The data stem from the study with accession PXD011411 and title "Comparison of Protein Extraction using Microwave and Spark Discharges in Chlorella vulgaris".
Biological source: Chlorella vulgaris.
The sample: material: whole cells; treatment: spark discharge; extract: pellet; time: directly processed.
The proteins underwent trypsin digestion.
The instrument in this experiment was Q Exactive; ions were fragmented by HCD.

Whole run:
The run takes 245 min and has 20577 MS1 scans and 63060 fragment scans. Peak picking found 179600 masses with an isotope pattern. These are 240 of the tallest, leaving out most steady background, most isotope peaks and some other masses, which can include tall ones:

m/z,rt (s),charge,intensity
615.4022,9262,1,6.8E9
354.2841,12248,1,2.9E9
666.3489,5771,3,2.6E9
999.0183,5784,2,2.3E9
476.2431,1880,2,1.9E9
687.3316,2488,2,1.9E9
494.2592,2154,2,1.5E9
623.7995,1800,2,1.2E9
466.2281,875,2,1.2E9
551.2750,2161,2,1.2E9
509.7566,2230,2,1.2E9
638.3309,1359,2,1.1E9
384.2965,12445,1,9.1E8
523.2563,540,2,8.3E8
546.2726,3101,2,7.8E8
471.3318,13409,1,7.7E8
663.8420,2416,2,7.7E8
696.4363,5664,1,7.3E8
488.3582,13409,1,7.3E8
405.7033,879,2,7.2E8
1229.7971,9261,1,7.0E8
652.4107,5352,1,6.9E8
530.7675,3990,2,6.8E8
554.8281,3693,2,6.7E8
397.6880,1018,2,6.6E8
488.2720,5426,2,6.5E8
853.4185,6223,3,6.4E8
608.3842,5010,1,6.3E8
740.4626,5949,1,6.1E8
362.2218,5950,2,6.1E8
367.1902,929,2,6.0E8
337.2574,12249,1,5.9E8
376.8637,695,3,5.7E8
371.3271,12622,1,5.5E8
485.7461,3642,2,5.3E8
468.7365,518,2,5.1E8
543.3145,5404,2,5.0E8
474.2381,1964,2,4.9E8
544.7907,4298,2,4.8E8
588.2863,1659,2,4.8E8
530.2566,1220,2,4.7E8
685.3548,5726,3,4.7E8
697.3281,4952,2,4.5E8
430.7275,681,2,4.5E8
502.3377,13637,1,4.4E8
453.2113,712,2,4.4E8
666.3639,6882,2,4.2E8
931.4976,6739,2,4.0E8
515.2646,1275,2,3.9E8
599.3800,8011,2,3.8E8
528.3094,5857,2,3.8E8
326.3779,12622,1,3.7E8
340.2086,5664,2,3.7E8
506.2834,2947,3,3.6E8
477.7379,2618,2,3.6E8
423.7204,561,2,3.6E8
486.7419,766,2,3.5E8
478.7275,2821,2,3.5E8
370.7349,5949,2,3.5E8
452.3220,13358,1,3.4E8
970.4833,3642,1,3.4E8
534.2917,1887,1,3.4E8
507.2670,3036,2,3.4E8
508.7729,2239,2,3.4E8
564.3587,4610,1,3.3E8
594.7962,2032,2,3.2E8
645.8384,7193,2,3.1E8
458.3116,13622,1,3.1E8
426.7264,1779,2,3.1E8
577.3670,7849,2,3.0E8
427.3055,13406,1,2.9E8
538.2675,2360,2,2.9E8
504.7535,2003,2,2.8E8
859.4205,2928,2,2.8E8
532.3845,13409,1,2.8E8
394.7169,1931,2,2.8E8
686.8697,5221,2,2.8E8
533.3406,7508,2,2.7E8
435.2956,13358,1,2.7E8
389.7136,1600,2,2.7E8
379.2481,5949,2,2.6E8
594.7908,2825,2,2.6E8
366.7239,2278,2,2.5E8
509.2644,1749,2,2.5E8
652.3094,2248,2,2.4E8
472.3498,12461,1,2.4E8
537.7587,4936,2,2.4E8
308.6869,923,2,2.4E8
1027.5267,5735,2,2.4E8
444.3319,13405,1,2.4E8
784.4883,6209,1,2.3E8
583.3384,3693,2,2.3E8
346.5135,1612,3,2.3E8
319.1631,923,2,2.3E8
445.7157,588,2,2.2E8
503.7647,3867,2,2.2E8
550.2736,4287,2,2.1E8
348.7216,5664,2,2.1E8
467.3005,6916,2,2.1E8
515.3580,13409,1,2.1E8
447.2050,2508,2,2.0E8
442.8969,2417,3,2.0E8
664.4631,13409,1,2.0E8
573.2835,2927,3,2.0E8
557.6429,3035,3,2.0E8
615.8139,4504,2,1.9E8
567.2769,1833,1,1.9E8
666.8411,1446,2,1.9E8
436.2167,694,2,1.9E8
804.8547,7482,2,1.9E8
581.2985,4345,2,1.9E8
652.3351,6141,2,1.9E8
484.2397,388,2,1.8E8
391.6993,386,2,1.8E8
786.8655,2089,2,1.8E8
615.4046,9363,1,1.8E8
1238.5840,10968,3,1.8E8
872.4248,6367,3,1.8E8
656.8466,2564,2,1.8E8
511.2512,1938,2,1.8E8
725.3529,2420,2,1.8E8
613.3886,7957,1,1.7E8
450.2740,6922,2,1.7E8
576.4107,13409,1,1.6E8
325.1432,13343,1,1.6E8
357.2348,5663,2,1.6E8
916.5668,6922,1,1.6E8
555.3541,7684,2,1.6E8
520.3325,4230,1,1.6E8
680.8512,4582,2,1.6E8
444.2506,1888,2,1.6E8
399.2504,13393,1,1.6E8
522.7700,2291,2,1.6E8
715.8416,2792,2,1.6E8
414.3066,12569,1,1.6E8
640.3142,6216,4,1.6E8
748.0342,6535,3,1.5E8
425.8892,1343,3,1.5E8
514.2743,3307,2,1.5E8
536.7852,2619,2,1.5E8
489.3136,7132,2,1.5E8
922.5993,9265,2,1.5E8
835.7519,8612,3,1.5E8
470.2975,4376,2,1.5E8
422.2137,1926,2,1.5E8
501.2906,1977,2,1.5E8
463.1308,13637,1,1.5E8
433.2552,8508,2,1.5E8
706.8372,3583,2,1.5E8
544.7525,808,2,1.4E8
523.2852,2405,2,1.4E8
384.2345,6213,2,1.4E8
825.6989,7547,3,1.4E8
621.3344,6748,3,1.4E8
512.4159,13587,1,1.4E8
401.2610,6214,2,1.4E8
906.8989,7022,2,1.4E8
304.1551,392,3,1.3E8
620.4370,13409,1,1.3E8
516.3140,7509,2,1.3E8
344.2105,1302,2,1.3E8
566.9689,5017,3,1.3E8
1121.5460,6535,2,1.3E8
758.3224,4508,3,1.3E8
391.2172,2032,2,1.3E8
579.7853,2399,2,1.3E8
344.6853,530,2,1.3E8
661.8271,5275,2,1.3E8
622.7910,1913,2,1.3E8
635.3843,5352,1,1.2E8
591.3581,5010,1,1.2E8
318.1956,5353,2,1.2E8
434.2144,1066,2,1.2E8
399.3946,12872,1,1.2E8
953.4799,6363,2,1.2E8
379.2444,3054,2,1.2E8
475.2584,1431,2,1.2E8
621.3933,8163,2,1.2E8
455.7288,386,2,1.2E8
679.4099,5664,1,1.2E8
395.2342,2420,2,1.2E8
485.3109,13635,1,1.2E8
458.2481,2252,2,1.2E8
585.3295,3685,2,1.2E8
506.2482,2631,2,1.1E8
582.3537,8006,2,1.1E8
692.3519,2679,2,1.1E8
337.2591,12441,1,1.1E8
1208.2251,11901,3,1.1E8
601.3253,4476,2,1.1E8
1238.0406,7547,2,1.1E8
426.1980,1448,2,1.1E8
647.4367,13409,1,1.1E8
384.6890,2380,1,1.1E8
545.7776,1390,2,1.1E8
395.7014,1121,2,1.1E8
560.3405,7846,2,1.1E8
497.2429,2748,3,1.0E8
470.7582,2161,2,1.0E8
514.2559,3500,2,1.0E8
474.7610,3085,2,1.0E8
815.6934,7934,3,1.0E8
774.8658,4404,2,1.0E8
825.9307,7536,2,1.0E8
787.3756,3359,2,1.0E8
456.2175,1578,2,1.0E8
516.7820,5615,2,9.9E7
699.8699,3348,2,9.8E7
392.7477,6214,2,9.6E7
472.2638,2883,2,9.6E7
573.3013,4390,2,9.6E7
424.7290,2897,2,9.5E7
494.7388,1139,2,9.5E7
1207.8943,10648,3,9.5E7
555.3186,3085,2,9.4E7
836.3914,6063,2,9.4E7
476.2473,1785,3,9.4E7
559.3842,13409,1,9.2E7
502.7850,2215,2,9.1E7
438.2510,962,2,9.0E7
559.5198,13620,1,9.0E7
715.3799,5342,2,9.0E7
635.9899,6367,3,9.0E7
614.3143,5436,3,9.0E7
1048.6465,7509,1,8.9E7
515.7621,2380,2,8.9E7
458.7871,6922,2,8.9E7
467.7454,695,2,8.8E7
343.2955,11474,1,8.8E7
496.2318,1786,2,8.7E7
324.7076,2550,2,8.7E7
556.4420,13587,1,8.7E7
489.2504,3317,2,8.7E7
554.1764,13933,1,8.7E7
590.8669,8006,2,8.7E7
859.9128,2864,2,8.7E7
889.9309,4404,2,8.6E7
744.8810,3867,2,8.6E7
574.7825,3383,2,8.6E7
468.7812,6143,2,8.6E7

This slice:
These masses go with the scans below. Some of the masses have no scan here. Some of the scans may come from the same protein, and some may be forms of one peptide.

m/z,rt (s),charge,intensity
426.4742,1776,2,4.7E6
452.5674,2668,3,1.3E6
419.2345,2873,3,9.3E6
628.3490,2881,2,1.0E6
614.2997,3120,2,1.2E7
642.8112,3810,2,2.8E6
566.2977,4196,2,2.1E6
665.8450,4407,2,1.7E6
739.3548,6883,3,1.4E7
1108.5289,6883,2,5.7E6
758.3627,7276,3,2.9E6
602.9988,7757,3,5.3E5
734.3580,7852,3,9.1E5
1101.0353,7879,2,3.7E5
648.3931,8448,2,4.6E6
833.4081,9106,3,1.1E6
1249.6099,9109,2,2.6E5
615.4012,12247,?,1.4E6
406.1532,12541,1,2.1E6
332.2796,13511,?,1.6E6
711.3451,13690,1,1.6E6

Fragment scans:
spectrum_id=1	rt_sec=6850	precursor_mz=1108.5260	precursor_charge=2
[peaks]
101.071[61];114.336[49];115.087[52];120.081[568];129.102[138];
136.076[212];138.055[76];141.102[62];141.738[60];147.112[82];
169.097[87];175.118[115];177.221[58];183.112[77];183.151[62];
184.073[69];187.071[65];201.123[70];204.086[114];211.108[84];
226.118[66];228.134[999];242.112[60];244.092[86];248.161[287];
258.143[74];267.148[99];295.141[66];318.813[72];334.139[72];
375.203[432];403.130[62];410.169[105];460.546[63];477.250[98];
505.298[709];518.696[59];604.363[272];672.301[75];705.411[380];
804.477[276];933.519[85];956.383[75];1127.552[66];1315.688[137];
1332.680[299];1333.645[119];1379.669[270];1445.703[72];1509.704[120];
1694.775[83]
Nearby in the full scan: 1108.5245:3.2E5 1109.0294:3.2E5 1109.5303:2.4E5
Interpretation: LNFFDAEGNM[Oxidation]QEVTVGSLTK
Confidence: very high
Alternative assignments: -
Fragment matches:
101.07 → imm. Q
120.08 → imm. F
129.10 → y1-H2O+
147.11 → y1+
183.11 → VT-H2O internal
187.07 → DA internal
201.12 → VT internal
211.11 → b2-NH3+
228.13 → b2+
248.16 → y2+
258.14 → TVG internal
267.15 → FF-CO internal
295.14 → FF internal
334.14 → FDA internal
375.20 → b3+
410.17 → FFD internal
505.30 → y5+
604.36 → y6+
705.41 → y7+
804.48 → y8+
933.52 → y9+
1379.67 → y13+
1694.78 → y16+

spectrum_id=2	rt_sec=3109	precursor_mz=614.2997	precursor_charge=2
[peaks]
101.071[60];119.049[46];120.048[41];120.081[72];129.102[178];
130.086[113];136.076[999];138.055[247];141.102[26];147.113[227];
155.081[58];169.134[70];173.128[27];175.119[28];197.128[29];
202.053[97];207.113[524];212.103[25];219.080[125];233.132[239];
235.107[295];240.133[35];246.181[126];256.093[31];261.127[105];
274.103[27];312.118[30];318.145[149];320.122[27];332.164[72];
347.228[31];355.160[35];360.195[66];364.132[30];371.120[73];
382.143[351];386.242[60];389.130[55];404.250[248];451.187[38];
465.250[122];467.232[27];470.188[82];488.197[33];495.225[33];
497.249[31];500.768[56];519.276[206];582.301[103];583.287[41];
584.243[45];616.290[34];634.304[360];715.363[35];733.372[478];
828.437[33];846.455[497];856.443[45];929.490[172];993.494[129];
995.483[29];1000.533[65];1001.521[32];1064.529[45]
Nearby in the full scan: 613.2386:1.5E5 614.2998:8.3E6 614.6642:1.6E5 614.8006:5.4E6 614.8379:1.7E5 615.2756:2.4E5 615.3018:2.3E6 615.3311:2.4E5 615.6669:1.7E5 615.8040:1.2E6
Interpretation: YAM[Oxidation]LVDDGTVK
Confidence: very high
Alternative assignments: -
Fragment matches:
129.10 → y1-H2O+
130.09 → y1-NH3+
136.08 → imm. Y
147.11 → y1+
207.11 → a2+
219.08 → AM[Oxidation] internal
233.13 → M[Oxidation]L-CO internal
235.11 → b2+
246.18 → y2+
256.09 → DGT-H2O internal
261.13 → M[Oxidation]L internal
274.10 → DGT internal
318.15 → b3-CH4SO+
332.16 → AM[Oxidation]L internal
347.23 → y3+
360.20 → M[Oxidation]LV internal
364.13 → b3-H2O+
382.14 → b3+
386.24 → y4-H2O+
389.13 → DDGT internal
404.25 → y4+
465.25 → y9-CH4SO++
467.23 → a4+
495.23 → b4+
497.25 → y9++
519.28 → y5+
582.30 → parent-CH4SO++
616.29 → y6-H2O+
634.30 → y6+
715.36 → y7-H2O+
733.37 → y7+
828.44 → y8-H2O+
846.46 → y8+
929.49 → y9-CH4SO+
993.49 → y9+
1000.53 → y10-CH4SO+
1064.53 → y10+

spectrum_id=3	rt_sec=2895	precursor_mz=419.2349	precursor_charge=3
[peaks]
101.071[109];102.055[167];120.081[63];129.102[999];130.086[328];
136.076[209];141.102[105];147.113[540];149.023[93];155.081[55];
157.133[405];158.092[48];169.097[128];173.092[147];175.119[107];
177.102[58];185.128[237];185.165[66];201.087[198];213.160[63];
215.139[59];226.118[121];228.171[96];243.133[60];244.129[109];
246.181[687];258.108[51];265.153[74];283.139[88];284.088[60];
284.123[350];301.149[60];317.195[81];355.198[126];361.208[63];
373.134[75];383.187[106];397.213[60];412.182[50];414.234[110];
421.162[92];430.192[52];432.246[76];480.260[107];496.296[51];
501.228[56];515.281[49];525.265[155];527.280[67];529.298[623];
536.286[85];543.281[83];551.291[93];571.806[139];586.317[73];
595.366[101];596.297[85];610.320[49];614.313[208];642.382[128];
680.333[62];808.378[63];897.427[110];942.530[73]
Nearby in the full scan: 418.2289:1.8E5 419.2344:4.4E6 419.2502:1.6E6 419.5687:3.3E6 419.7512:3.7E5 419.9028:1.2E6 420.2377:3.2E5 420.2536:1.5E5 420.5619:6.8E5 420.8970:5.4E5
Interpretation: IAEGDKLPADVK
Confidence: very high
Alternative assignments: -
Fragment matches:
102.06 → imm. E
129.10 → y1-H2O+
130.09 → y1-NH3+
141.10 → PA-CO internal
147.11 → y1+
157.13 → a2+
169.10 → PA internal
173.09 → AE-CO internal
185.13 → b2+
201.09 → AE internal
228.17 → y2-H2O+
244.13 → DK internal
246.18 → y2+
258.11 → AEG internal
265.15 → y5++
284.12 → PAD internal
301.15 → GDK internal
355.20 → b7-H2O++
361.21 → y3+
373.13 → AEGD internal
414.23 → y4-H2O+
430.19 → EGDK internal
432.25 → y4+
527.28 → y10-H2O++
529.30 → y5+
536.29 → y10++
571.81 → y11++
586.32 → a6+
596.30 → b6-H2O+
614.31 → b6+
642.38 → y6+
942.53 → y9+

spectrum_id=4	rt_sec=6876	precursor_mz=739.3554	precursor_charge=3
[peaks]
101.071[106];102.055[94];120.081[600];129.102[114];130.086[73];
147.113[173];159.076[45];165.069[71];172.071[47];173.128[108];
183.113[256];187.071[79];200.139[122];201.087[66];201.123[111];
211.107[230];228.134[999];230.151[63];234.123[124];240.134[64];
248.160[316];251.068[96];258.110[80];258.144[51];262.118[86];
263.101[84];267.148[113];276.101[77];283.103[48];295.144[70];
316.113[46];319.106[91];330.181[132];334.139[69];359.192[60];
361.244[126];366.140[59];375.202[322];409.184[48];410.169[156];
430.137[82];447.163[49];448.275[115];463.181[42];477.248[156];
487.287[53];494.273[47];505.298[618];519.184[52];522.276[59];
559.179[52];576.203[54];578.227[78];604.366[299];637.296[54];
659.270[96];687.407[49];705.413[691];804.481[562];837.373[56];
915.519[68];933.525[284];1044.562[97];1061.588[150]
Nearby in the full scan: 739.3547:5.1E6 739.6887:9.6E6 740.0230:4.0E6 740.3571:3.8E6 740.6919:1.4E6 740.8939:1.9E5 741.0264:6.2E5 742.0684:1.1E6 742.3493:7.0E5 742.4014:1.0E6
Same neutral mass as scan 1, in a different charge state and at about the same time. Recurring here: that scan's b3+, y1+, y2+, y5+, y6+, y7+, y8+ and y9+.
Interpretation: LNFFDAEGNM[Oxidation]QEVTVGSLTK
Confidence: very high
Alternative assignments: -
Fragment matches:
101.07 → imm. Q
102.06 → imm. E
120.08 → imm. F
129.10 → y1-H2O+
130.09 → y1-NH3+
147.11 → y1+
159.08 → DA-CO internal
172.07 → GN internal
173.13 → VT-CO internal
183.11 → VT-H2O internal
187.07 → DA internal
200.14 → a2+
201.09 → AE internal
201.12 → VT internal
211.11 → b2-NH3+
228.13 → b2+
230.15 → y2-H2O+
234.12 → NF-CO internal
240.13 → TVG-H2O internal
248.16 → y2+
258.11 → QE internal
258.14 → TVG internal
262.12 → NF internal
263.10 → FD internal
267.15 → FF-CO internal
276.10 → M[Oxidation]Q internal
295.14 → FF internal
316.11 → DAE internal
319.11 → GNM[Oxidation] internal
334.14 → FDA internal
359.19 → GSLT internal
361.24 → y3+
375.20 → b3+
409.18 → NFF internal
410.17 → FFD internal
447.16 → GNM[Oxidation]Q internal
448.28 → y4+
463.18 → FDAE internal
487.29 → y5-H2O+
505.30 → y5+
519.18 → NM[Oxidation]QE internal
604.37 → y6+
637.30 → b5+
687.41 → y7-H2O+
705.41 → y7+
804.48 → y8+
837.37 → b7+
915.52 → y9-H2O+
933.53 → y9+
1044.56 → y10-NH3+
1061.59 → y10+

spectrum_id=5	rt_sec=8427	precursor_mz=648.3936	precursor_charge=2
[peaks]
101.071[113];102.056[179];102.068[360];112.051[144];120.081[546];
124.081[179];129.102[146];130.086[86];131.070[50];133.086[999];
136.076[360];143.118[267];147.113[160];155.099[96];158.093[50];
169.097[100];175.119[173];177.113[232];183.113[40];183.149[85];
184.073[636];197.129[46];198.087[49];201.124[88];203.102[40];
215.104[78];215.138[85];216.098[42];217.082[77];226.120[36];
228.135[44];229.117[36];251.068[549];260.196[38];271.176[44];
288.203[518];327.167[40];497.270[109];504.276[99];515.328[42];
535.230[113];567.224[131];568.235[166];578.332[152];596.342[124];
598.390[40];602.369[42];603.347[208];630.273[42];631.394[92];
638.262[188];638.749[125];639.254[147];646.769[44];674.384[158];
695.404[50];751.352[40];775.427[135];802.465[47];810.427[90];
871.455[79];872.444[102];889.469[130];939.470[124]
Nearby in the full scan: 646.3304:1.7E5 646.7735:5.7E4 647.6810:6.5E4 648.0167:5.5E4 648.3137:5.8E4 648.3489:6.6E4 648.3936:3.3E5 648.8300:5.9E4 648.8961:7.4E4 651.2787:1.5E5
Interpretation: no reliable match

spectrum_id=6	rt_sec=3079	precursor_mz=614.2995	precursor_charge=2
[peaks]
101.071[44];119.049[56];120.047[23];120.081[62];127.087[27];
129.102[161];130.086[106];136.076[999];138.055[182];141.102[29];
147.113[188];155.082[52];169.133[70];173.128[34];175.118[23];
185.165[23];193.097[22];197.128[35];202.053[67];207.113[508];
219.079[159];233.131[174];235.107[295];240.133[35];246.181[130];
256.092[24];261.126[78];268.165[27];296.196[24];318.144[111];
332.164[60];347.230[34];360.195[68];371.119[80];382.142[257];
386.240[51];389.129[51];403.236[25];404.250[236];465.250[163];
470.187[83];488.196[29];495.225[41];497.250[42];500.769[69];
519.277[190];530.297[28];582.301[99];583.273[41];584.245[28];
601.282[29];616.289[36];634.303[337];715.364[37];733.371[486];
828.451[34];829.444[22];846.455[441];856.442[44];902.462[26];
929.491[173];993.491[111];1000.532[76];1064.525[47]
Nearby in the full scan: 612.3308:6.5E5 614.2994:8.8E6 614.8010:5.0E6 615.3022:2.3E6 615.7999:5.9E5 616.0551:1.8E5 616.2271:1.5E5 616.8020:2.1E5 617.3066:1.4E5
Same precursor as scan 2. Recurring here: scan 2's y4+, y5+, y6+, y7+, y8+, y9+, y9++ and y10+.
Interpretation: YAM[Oxidation]LVDDGTVK
Confidence: very high
Alternative assignments: -
Fragment matches:
129.10 → y1-H2O+
130.09 → y1-NH3+
136.08 → imm. Y
147.11 → y1+
207.11 → a2+
219.08 → AM[Oxidation] internal
233.13 → M[Oxidation]L-CO internal
235.11 → b2+
246.18 → y2+
261.13 → M[Oxidation]L internal
318.14 → b3-CH4SO+
332.16 → AM[Oxidation]L internal
347.23 → y3+
360.20 → M[Oxidation]LV internal
382.14 → b3+
386.24 → y4-H2O+
389.13 → DDGT internal
404.25 → y4+
465.25 → y9-CH4SO++
495.23 → b4+
497.25 → y9++
519.28 → y5+
530.30 → b5-CH4SO+
582.30 → parent-CH4SO++
616.29 → y6-H2O+
634.30 → y6+
715.36 → y7-H2O+
733.37 → y7+
828.45 → y8-H2O+
846.46 → y8+
929.49 → y9-CH4SO+
993.49 → y9+
1000.53 → y10-CH4SO+
1064.53 → y10+

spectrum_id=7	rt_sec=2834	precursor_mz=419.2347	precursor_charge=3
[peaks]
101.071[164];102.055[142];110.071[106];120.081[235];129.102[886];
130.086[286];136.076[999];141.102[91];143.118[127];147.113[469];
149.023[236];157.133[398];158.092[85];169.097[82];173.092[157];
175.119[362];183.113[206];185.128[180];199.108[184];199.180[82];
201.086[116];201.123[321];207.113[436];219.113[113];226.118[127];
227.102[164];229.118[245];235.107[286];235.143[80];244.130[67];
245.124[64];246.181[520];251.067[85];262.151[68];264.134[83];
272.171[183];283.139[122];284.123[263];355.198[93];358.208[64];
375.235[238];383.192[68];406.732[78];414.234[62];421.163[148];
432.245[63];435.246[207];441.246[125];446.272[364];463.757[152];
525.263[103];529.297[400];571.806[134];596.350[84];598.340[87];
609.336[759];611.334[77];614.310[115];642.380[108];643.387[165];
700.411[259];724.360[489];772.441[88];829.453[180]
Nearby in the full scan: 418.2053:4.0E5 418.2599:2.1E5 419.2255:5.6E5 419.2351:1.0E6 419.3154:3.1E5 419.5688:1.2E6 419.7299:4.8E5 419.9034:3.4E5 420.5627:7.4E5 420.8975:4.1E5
Same precursor as scan 3. The peaks in common include that scan's b2+, b6+, y1+, y2+, y4+, y5+, y6+ and y11++.
Interpretation: IAEGDKLPADVK
Confidence: very high
Alternative assignments: -
Fragment matches:
102.06 → imm. E
129.10 → y1-H2O+
130.09 → y1-NH3+
147.11 → y1+
157.13 → a2+
185.13 → b2+
246.18 → y2+
284.12 → PAD internal
355.20 → b7-H2O++
383.19 → PADV internal
414.23 → y4-H2O+
432.25 → y4+
529.30 → y5+
571.81 → y11++
614.31 → b6+
642.38 → y6+

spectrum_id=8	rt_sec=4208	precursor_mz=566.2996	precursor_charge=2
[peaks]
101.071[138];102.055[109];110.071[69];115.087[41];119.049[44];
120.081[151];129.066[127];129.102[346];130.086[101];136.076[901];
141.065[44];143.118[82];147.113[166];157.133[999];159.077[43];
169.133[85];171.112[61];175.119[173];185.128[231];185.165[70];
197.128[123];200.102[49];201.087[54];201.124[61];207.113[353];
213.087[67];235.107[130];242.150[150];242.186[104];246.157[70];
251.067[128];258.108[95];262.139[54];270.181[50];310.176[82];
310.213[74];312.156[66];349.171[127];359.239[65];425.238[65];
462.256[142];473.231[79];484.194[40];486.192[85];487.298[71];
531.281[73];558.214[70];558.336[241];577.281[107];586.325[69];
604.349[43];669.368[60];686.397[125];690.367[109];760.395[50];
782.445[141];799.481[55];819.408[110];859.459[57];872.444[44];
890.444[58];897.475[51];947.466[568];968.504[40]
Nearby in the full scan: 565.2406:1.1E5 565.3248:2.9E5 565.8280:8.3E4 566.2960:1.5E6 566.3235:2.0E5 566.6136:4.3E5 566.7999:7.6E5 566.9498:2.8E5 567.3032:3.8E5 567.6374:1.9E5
Interpretation: AIGAELDLSDK
Confidence: very high
Alternative assignments: -
Fragment matches:
102.06 → imm. E
129.10 → y1-H2O+
130.09 → y1-NH3+
147.11 → y1+
157.13 → a2+
185.13 → b2+
242.15 → b3+
258.11 → GAE internal
262.14 → y2+
349.17 → y3+
462.26 → y4+
577.28 → y5+
690.37 → y6+
819.41 → y7+
890.44 → y8+
947.47 → y9+

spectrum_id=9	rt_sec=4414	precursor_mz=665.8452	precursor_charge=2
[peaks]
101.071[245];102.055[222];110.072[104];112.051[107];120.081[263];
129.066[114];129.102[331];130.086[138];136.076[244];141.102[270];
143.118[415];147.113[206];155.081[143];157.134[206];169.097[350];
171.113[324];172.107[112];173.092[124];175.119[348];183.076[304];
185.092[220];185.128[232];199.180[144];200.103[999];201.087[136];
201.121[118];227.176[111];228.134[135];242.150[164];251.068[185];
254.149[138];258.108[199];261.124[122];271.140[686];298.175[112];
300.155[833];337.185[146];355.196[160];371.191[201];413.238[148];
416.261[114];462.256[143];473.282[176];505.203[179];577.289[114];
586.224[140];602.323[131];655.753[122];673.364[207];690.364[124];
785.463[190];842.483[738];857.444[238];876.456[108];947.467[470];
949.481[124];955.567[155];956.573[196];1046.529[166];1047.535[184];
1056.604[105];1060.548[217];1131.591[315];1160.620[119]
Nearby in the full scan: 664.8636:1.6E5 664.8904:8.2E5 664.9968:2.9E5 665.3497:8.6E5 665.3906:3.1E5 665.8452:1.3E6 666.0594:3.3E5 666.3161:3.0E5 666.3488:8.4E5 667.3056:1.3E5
Against scan 8, the neutral mass is about 199.09 Da heavier. Recurring here: that scan's y1+, y4+, y5+, y6+ and y9+.
Interpretation: AQAIGAELDLSDK
Confidence: very high
Alternative assignments: -
Fragment matches:
101.07 → imm. Q
102.06 → imm. E
129.10 → y1-H2O+
130.09 → y1-NH3+
147.11 → y1+
172.11 → a2+
183.08 → b2-NH3+
200.10 → b2+
242.15 → AIG internal
258.11 → GAE internal
271.14 → b3+
371.19 → IGAE internal
462.26 → y4+
577.29 → y5+
690.36 → y6+
947.47 → y9+
1060.55 → y10+
1131.59 → y11+

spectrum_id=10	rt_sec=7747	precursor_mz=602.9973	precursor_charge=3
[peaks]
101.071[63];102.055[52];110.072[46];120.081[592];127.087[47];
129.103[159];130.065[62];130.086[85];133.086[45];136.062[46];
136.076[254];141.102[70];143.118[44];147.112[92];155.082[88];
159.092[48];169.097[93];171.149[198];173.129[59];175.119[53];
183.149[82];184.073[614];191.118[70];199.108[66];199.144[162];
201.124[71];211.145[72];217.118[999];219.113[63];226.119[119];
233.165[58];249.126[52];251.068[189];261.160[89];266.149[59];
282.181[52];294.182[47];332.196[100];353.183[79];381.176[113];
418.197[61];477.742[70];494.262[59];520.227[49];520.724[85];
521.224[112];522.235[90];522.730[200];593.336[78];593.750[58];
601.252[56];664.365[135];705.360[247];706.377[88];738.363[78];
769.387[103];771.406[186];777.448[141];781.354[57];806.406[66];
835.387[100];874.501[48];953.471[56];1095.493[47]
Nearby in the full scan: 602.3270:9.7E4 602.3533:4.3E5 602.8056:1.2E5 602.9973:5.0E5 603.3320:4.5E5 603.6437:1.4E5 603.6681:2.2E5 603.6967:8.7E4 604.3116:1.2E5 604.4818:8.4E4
Interpretation: VVLFAVPGAFTPTC[Carbamidomethyl]SLK
Confidence: high
Alternative assignments: -
Fragment matches:
120.08 → imm. F
129.10 → y1-H2O+
130.09 → y1-NH3+
147.11 → y1+
171.15 → a2+
199.14 → b2+
226.12 → PGA internal
332.20 → LFA internal
353.18 → y6++
705.36 → y6+
806.41 → y7+
953.47 → y8+

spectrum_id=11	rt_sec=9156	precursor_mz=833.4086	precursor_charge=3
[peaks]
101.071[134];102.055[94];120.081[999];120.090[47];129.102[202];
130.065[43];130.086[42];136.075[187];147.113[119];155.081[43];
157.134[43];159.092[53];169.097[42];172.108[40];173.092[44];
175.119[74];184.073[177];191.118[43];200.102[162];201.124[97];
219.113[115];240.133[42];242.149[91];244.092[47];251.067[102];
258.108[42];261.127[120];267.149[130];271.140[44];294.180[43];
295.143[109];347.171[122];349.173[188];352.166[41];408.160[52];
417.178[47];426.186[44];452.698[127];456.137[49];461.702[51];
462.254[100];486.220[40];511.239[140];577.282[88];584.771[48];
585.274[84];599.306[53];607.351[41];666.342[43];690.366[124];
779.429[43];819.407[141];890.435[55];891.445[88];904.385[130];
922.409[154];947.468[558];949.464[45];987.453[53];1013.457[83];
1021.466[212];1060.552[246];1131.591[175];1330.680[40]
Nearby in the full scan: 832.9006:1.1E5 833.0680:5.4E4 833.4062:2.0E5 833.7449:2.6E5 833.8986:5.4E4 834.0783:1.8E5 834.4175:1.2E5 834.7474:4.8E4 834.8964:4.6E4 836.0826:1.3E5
Against scan 9, the neutral mass is about 1167.53 Da heavier. Recurring here: that scan's y1+, y4+, y5+, y6+, y9+, y10+ and y11+.
Interpretation: IM[Oxidation]M[Oxidation]LADGSAVFAQAIGAELDLSDK
Confidence: very high
Alternative assignments: -
Fragment matches:
101.07 → imm. Q
102.06 → imm. E
120.08 → imm. F
129.10 → y1-H2O+
130.09 → y1-NH3+
147.11 → y1+
172.11 → AQ-CO internal
191.12 → FA-CO internal
200.10 → AQ internal
201.12 → LS internal
219.11 → FA internal
242.15 → AIG internal
244.09 → ADG internal
258.11 → GAE internal
261.13 → b2+
271.14 → AQA internal
347.17 → FAQ internal
349.17 → y3+
408.16 → b3+
462.25 → y4+
577.28 → y5+
690.37 → y6+
819.41 → y7+
890.44 → y8+
904.39 → b9-H2O+
922.41 → b9+
947.47 → y9+
1021.47 → b10+
1060.55 → y10+
1131.59 → y11+
1330.68 → y13+

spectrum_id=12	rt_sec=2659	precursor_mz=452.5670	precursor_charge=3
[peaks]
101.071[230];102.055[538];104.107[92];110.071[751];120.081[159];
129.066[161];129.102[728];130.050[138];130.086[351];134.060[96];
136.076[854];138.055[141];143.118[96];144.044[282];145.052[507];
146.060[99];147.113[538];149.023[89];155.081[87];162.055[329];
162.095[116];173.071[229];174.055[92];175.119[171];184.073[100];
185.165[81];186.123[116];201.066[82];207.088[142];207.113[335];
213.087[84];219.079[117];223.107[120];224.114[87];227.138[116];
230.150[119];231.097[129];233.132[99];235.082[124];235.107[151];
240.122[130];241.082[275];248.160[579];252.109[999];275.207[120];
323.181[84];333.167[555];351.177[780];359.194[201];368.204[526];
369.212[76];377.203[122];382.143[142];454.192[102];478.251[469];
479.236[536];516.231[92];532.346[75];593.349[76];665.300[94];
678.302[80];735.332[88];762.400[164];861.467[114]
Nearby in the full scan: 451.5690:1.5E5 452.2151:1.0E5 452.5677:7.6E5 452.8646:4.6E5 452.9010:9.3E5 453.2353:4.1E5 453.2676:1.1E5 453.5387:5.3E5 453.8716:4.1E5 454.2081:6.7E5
Against scan 2, this peptide measures about 128.09 Da heavier. The peaks in common include that scan's b2+, b3+ and y1+. Moved by the same mass: scan 2's y4+ to 532.35 (y5+ here), y6+ to 762.40 (y7+ here), y7+ to 861.47 (y8+ here).
Interpretation: YAM[Oxidation]LVDDGTVKK
Confidence: very high
Alternative assignments: -
Fragment matches:
129.10 → y1-H2O+
130.09 → y1-NH3+
136.08 → imm. Y
147.11 → y1+
207.11 → a2+
235.11 → b2+
275.21 → y2+
382.14 → b3+
532.35 → y5+
762.40 → y7+
861.47 → y8+

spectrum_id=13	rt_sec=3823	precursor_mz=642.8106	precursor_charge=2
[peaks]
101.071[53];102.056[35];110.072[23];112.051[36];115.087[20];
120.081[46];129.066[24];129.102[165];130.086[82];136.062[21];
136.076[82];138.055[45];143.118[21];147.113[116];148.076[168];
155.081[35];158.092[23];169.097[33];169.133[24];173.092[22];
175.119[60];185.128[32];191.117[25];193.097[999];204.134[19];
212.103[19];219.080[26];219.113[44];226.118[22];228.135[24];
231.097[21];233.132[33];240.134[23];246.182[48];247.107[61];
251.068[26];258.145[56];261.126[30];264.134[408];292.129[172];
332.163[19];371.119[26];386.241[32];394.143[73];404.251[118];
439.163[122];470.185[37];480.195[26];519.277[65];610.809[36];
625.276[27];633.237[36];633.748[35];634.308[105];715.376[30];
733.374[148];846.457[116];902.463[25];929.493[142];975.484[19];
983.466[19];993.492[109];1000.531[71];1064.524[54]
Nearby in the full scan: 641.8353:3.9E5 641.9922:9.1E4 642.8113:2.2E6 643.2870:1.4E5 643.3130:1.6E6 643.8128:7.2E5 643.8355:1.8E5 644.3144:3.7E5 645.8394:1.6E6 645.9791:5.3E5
Compared with scan 2, this peptide measures about 57.02 Da heavier. Recurring here: that scan's y2+, y4+, y5+, y6+, y7+, y8+, y9+ and y10+. Shifted by that mass: that scan's b2+ to 292.13, b3+ to 439.16.
Interpretation: [Carbamidomethyl]-YAM[Oxidation]LVDDGTVK
Confidence: high
Alternative assignments: -
Fragment matches:
129.10 → y1-H2O+
130.09 → y1-NH3+
136.08 → imm. Y
147.11 → y1+
193.10 → a1+
219.08 → AM[Oxidation] internal
233.13 → M[Oxidation]L-CO internal
240.13 → GTV-H2O internal
246.18 → y2+
258.15 → GTV internal
261.13 → M[Oxidation]L internal
264.13 → a2+
292.13 → b2+
332.16 → AM[Oxidation]L internal
386.24 → y4-H2O+
404.25 → y4+
439.16 → b3+
519.28 → y5+
610.81 → parent-CH4SO++
634.31 → y6+
733.37 → y7+
846.46 → y8+
929.49 → y9-CH4SO+
975.48 → y9-H2O+
993.49 → y9+
1000.53 → y10-CH4SO+
1064.52 → y10+

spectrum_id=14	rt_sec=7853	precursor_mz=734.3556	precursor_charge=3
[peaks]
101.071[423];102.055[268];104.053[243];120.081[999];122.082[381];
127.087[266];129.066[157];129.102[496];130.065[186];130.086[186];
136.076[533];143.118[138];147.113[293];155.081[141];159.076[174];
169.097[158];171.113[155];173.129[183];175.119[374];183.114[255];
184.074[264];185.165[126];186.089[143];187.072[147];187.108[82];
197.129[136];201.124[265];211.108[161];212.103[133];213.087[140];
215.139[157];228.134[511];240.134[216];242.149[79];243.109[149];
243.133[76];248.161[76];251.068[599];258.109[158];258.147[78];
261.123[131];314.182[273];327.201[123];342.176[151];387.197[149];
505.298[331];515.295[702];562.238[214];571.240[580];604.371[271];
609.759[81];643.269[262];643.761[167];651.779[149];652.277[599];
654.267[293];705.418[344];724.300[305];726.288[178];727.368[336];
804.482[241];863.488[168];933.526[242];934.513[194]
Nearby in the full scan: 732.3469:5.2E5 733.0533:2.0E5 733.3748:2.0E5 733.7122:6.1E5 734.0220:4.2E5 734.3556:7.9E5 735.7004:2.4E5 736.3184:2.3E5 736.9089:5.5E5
Interpretation: LNFFDAEGNMQEVTVGSLTK at M+1
Confidence: low
Alternative assignments: LNFFDAEGN[Deamidated]MQEVTVGSLTK [very low]; LNFFDAEGNMQ[Deamidated]EVTVGSLTK [very low]
A deamidated peptide is hard to tell from a heavier isotope of the unmodified one.
Fragment matches (top candidate):
101.07 → imm. Q
102.06 → imm. E
104.05 → imm. M
120.08 → imm. F
129.10 → y1-H2O+
130.09 → y1-NH3+
147.11 → y1+
211.11 → b2-NH3+
228.13 → b2+
240.13 → TVG-H2O internal
248.16 → y2+
258.11 → AEG internal
258.15 → TVG internal
505.30 → y5+
604.37 → y6+
705.42 → y7+
804.48 → y8+
933.53 → y9+

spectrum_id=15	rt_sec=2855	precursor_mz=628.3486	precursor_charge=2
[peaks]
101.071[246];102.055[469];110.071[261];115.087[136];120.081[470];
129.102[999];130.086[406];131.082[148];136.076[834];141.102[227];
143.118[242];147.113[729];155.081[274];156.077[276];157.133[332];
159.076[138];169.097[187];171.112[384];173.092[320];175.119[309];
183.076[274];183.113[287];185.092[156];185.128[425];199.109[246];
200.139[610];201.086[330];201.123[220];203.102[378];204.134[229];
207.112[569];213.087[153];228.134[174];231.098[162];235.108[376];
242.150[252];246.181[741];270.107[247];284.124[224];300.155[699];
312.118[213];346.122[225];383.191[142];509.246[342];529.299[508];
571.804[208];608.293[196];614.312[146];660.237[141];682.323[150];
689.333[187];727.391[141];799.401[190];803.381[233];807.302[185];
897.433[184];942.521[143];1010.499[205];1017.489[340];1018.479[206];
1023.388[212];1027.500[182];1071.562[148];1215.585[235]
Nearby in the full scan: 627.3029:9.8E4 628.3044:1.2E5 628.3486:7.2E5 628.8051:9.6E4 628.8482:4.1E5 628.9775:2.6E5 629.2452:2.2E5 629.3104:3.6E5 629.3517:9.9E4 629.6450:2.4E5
The same neutral mass as scan 3, at another charge. Recurring here: that scan's b2+, b6+, y1+, y2+, y5+, y9+ and y11++.
Interpretation: IAEGDKLPADVK
Confidence: very high
Alternative assignments: -
Fragment matches:
102.06 → imm. E
129.10 → y1-H2O+
130.09 → y1-NH3+
147.11 → y1+
157.13 → a2+
185.13 → b2+
246.18 → y2+
284.12 → PAD internal
383.19 → PADV internal
529.30 → y5+
571.80 → y11++
614.31 → b6+
727.39 → b7+
942.52 → y9+
1010.50 → b10+
1071.56 → y10+

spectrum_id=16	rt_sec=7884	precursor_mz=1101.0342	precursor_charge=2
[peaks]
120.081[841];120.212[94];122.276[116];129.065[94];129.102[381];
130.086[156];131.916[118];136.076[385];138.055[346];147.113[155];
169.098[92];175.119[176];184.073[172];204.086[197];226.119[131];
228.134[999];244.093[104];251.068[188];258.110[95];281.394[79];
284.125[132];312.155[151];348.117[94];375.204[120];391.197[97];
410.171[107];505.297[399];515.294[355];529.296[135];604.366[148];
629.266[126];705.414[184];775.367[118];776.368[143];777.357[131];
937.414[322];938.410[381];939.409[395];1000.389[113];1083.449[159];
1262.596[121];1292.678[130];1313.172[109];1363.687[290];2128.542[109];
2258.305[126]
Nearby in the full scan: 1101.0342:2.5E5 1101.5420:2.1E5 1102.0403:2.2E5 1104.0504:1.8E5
Interpretation: LNFFDAEGNMQEVTVGSLTK at M+1
Confidence: high
Alternative assignments: -
Fragment matches:
120.08 → imm. F
129.10 → y1-H2O+
130.09 → y1-NH3+
147.11 → y1+
228.13 → b2+
258.11 → AEG internal
375.20 → b3+
410.17 → FFD internal
505.30 → y5+
604.37 → y6+
705.41 → y7+
1363.69 → y13+

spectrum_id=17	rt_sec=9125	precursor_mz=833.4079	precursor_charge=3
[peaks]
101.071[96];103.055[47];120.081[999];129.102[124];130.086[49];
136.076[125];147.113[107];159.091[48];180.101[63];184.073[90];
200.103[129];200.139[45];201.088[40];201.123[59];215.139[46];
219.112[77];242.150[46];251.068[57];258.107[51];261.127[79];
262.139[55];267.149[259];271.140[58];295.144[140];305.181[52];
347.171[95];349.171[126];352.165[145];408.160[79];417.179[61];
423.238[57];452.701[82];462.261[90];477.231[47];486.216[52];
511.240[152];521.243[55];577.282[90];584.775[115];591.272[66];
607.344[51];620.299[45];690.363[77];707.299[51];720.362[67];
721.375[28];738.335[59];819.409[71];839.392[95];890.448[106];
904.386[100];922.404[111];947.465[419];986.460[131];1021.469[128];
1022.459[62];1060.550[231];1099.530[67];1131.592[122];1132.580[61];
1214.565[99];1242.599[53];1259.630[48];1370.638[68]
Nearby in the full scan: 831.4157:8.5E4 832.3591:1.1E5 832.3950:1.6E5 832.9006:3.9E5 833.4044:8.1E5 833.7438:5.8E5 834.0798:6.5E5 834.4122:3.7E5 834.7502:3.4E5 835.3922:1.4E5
Same precursor as scan 11. The peaks in common include scan 11's y4+, y5+, y6+, y7+, y8+, y9+, y10+ and y11+.
Interpretation: IM[Oxidation]M[Oxidation]LADGSAVFAQAIGAELDLSDK
Confidence: very high
Alternative assignments: -
Fragment matches:
101.07 → imm. Q
120.08 → imm. F
129.10 → y1-H2O+
130.09 → y1-NH3+
147.11 → y1+
200.10 → AQ internal
201.09 → AE internal
201.12 → LS internal
219.11 → FA internal
242.15 → AIG internal
258.11 → GAE internal
261.13 → b2+
262.14 → y2+
271.14 → AQA internal
347.17 → FAQ internal
349.17 → y3+
408.16 → b3+
462.26 → y4+
521.24 → b4+
577.28 → y5+
690.36 → y6+
707.30 → b6+
819.41 → y7+
890.45 → y8+
904.39 → b9-H2O+
922.40 → b9+
947.47 → y9+
1021.47 → b10+
1060.55 → y10+
1131.59 → y11+
1259.63 → y12+

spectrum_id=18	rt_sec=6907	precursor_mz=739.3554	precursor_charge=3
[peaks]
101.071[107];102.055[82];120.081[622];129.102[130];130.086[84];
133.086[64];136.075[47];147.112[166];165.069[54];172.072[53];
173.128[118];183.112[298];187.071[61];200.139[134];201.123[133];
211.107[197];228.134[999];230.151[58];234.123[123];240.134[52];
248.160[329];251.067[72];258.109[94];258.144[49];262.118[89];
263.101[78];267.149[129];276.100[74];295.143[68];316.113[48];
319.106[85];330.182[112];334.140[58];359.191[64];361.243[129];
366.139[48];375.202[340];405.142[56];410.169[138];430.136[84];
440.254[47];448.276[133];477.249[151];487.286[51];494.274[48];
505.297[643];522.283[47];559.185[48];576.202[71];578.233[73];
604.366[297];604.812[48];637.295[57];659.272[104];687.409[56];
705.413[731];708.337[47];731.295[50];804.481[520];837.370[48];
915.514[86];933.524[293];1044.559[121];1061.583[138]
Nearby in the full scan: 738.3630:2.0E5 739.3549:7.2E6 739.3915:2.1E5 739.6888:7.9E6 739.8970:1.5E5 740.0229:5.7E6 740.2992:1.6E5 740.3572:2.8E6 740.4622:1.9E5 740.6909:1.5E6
Same precursor as scan 4. Recurring here: that scan's y3+, y4+, y5+, y6+, y7+, y8+, y9+ and y10+.
Interpretation: LNFFDAEGNM[Oxidation]QEVTVGSLTK
Confidence: very high
Alternative assignments: -
Fragment matches:
101.07 → imm. Q
102.06 → imm. E
120.08 → imm. F
129.10 → y1-H2O+
130.09 → y1-NH3+
147.11 → y1+
172.07 → GN internal
173.13 → VT-CO internal
183.11 → VT-H2O internal
187.07 → DA internal
200.14 → a2+
201.12 → VT internal
211.11 → b2-NH3+
228.13 → b2+
230.15 → y2-H2O+
234.12 → NF-CO internal
240.13 → TVG-H2O internal
248.16 → y2+
258.11 → QE internal
258.14 → TVG internal
262.12 → NF internal
263.10 → FD internal
267.15 → FF-CO internal
276.10 → M[Oxidation]Q internal
295.14 → FF internal
316.11 → DAE internal
319.11 → GNM[Oxidation] internal
334.14 → FDA internal
359.19 → GSLT internal
361.24 → y3+
375.20 → b3+
405.14 → M[Oxidation]QE internal
410.17 → FFD internal
448.28 → y4+
487.29 → y5-H2O+
505.30 → y5+
604.37 → y6+
604.81 → y11++
637.30 → b5+
687.41 → y7-H2O+
705.41 → y7+
708.34 → b6+
804.48 → y8+
837.37 → b7+
915.51 → y9-H2O+
933.52 → y9+
1044.56 → y10-NH3+
1061.58 → y10+

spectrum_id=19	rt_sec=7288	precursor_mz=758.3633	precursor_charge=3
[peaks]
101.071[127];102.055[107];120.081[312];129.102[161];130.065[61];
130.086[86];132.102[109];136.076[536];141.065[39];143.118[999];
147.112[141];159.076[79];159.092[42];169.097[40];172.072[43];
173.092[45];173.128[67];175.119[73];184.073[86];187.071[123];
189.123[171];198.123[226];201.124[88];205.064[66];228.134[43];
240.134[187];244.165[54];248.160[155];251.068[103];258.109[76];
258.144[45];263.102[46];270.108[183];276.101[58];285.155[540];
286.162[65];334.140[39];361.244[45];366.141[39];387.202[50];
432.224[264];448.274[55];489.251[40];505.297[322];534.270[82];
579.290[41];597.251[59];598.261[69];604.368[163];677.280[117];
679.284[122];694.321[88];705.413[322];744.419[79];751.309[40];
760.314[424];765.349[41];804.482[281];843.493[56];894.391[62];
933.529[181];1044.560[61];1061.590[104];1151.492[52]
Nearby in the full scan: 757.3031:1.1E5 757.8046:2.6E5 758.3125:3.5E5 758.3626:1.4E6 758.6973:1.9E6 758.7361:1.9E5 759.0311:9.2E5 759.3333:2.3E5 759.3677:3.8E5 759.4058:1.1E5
Relative to scan 4, this peptide measures about 57.02 Da heavier. The peaks in common include that scan's y3+, y4+, y5+, y6+, y7+, y8+, y9+ and y10+. Moved by the same mass: scan 4's b2+ to 285.16, b3+ to 432.22, b5+ to 694.32, b7+ to 894.39.
Interpretation: [Carbamidomethyl]-LNFFDAEGNM[Oxidation]QEVTVGSLTK
Confidence: moderate
Alternative assignments: -
Fragment matches:
101.07 → imm. Q
102.06 → imm. E
120.08 → imm. F
129.10 → y1-H2O+
130.09 → y1-NH3+
143.12 → a1+
147.11 → y1+
159.08 → DA-CO internal
172.07 → GN internal
173.13 → VT-CO internal
187.07 → DA internal
201.12 → VT internal
240.13 → TVG-H2O internal
248.16 → y2+
258.11 → QE internal
258.14 → TVG internal
263.10 → FD internal
276.10 → M[Oxidation]Q internal
285.16 → b2+
334.14 → FDA internal
361.24 → y3+
432.22 → b3+
448.27 → y4+
505.30 → y5+
579.29 → b4+
604.37 → y6+
694.32 → b5+
705.41 → y7+
765.35 → b6+
804.48 → y8+
894.39 → b7+
933.53 → y9+
1044.56 → y10-NH3+
1061.59 → y10+

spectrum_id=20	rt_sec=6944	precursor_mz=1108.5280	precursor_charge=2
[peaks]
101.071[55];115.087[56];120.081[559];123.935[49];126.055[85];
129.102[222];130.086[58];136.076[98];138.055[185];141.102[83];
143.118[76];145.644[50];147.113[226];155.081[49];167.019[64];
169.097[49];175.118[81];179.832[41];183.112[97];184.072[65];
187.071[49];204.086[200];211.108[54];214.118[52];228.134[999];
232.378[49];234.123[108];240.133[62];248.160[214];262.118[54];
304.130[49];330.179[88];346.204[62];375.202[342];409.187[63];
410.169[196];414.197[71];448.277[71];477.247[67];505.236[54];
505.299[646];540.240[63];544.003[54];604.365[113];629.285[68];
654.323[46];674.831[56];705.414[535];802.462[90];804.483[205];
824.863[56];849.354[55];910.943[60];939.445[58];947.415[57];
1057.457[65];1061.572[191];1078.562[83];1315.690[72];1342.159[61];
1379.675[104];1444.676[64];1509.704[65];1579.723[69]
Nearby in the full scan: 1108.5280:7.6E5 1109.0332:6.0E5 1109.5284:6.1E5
Same neutral mass as scan 4, in a different charge state. The peaks in common include scan 4's y1+, y2+, y4+, y5+, y6+, y7+, y8+ and y10+.
Interpretation: LNFFDAEGNM[Oxidation]QEVTVGSLTK
Confidence: very high
Alternative assignments: -
Fragment matches:
101.07 → imm. Q
120.08 → imm. F
129.10 → y1-H2O+
130.09 → y1-NH3+
147.11 → y1+
187.07 → DA internal
211.11 → b2-NH3+
228.13 → b2+
234.12 → NF-CO internal
248.16 → y2+
262.12 → NF internal
375.20 → b3+
409.19 → NFF internal
410.17 → FFD internal
448.28 → y4+
505.30 → y5+
604.37 → y6+
705.41 → y7+
804.48 → y8+
1061.57 → y10+
1315.69 → y13-CH4SO+
1379.68 → y13+

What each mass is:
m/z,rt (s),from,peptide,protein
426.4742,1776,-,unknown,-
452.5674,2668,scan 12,YAM[Oxidation]LVDDGTVKK,Glutaredoxin-dependent peroxiredoxin (A0A9D4TSN2)
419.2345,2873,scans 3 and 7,IAEGDKLPADVK,Glutaredoxin-dependent peroxiredoxin (A0A9D4TSN2)
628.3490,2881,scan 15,IAEGDKLPADVK,Glutaredoxin-dependent peroxiredoxin (A0A9D4TSN2)
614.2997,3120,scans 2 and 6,YAM[Oxidation]LVDDGTVK,Glutaredoxin-dependent peroxiredoxin (A0A9D4TSN2)
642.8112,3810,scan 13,[Carbamidomethyl]-YAM[Oxidation]LVDDGTVK,Glutaredoxin-dependent peroxiredoxin (A0A9D4TSN2)
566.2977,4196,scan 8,AIGAELDLSDK,Glutaredoxin-dependent peroxiredoxin (A0A9D4TSN2)
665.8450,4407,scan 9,AQAIGAELDLSDK,Glutaredoxin-dependent peroxiredoxin (A0A9D4TSN2)
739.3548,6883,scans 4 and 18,LNFFDAEGNM[Oxidation]QEVTVGSLTK,Glutaredoxin-dependent peroxiredoxin (A0A9D4TSN2)
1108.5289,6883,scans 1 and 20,LNFFDAEGNM[Oxidation]QEVTVGSLTK,Glutaredoxin-dependent peroxiredoxin (A0A9D4TSN2)
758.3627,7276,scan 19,[Carbamidomethyl]-LNFFDAEGNM[Oxidation]QEVTVGSLTK (uncertain),"Glutaredoxin-dependent peroxiredoxin (A0A9D4TSN2), if the peptide is right"
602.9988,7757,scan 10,VVLFAVPGAFTPTC[Carbamidomethyl]SLK,Glutaredoxin-dependent peroxiredoxin (A0A9D4TSN2)
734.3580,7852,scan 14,LNFFDAEGNMQEVTVGSLTK at M+1 (uncertain),Glutaredoxin-dependent peroxiredoxin (A0A9D4TSN2)
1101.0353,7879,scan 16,LNFFDAEGNMQEVTVGSLTK at M+1,Glutaredoxin-dependent peroxiredoxin (A0A9D4TSN2)
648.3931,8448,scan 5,unknown,-
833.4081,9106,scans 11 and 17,IM[Oxidation]M[Oxidation]LADGSAVFAQAIGAELDLSDK,Glutaredoxin-dependent peroxiredoxin (A0A9D4TSN2)
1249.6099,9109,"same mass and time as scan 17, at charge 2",IM[Oxidation]M[Oxidation]LADGSAVFAQAIGAELDLSDK,Glutaredoxin-dependent peroxiredoxin (A0A9D4TSN2)
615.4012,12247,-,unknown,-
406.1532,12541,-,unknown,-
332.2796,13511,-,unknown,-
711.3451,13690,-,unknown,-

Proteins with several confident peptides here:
- Scans 1, 2, 3, 4, 6, 7, 8, 9, 10, 11, 12, 13, 14, 15, 16, 17, 18 and 20: 8 peptides of Glutaredoxin-dependent peroxiredoxin (D9Q98_003322, A0A9D4TSN2). These scans cover residues 51-82, 86-102, 146-169 and 178-189 of its 211 residues. Scan 19 may belong here too.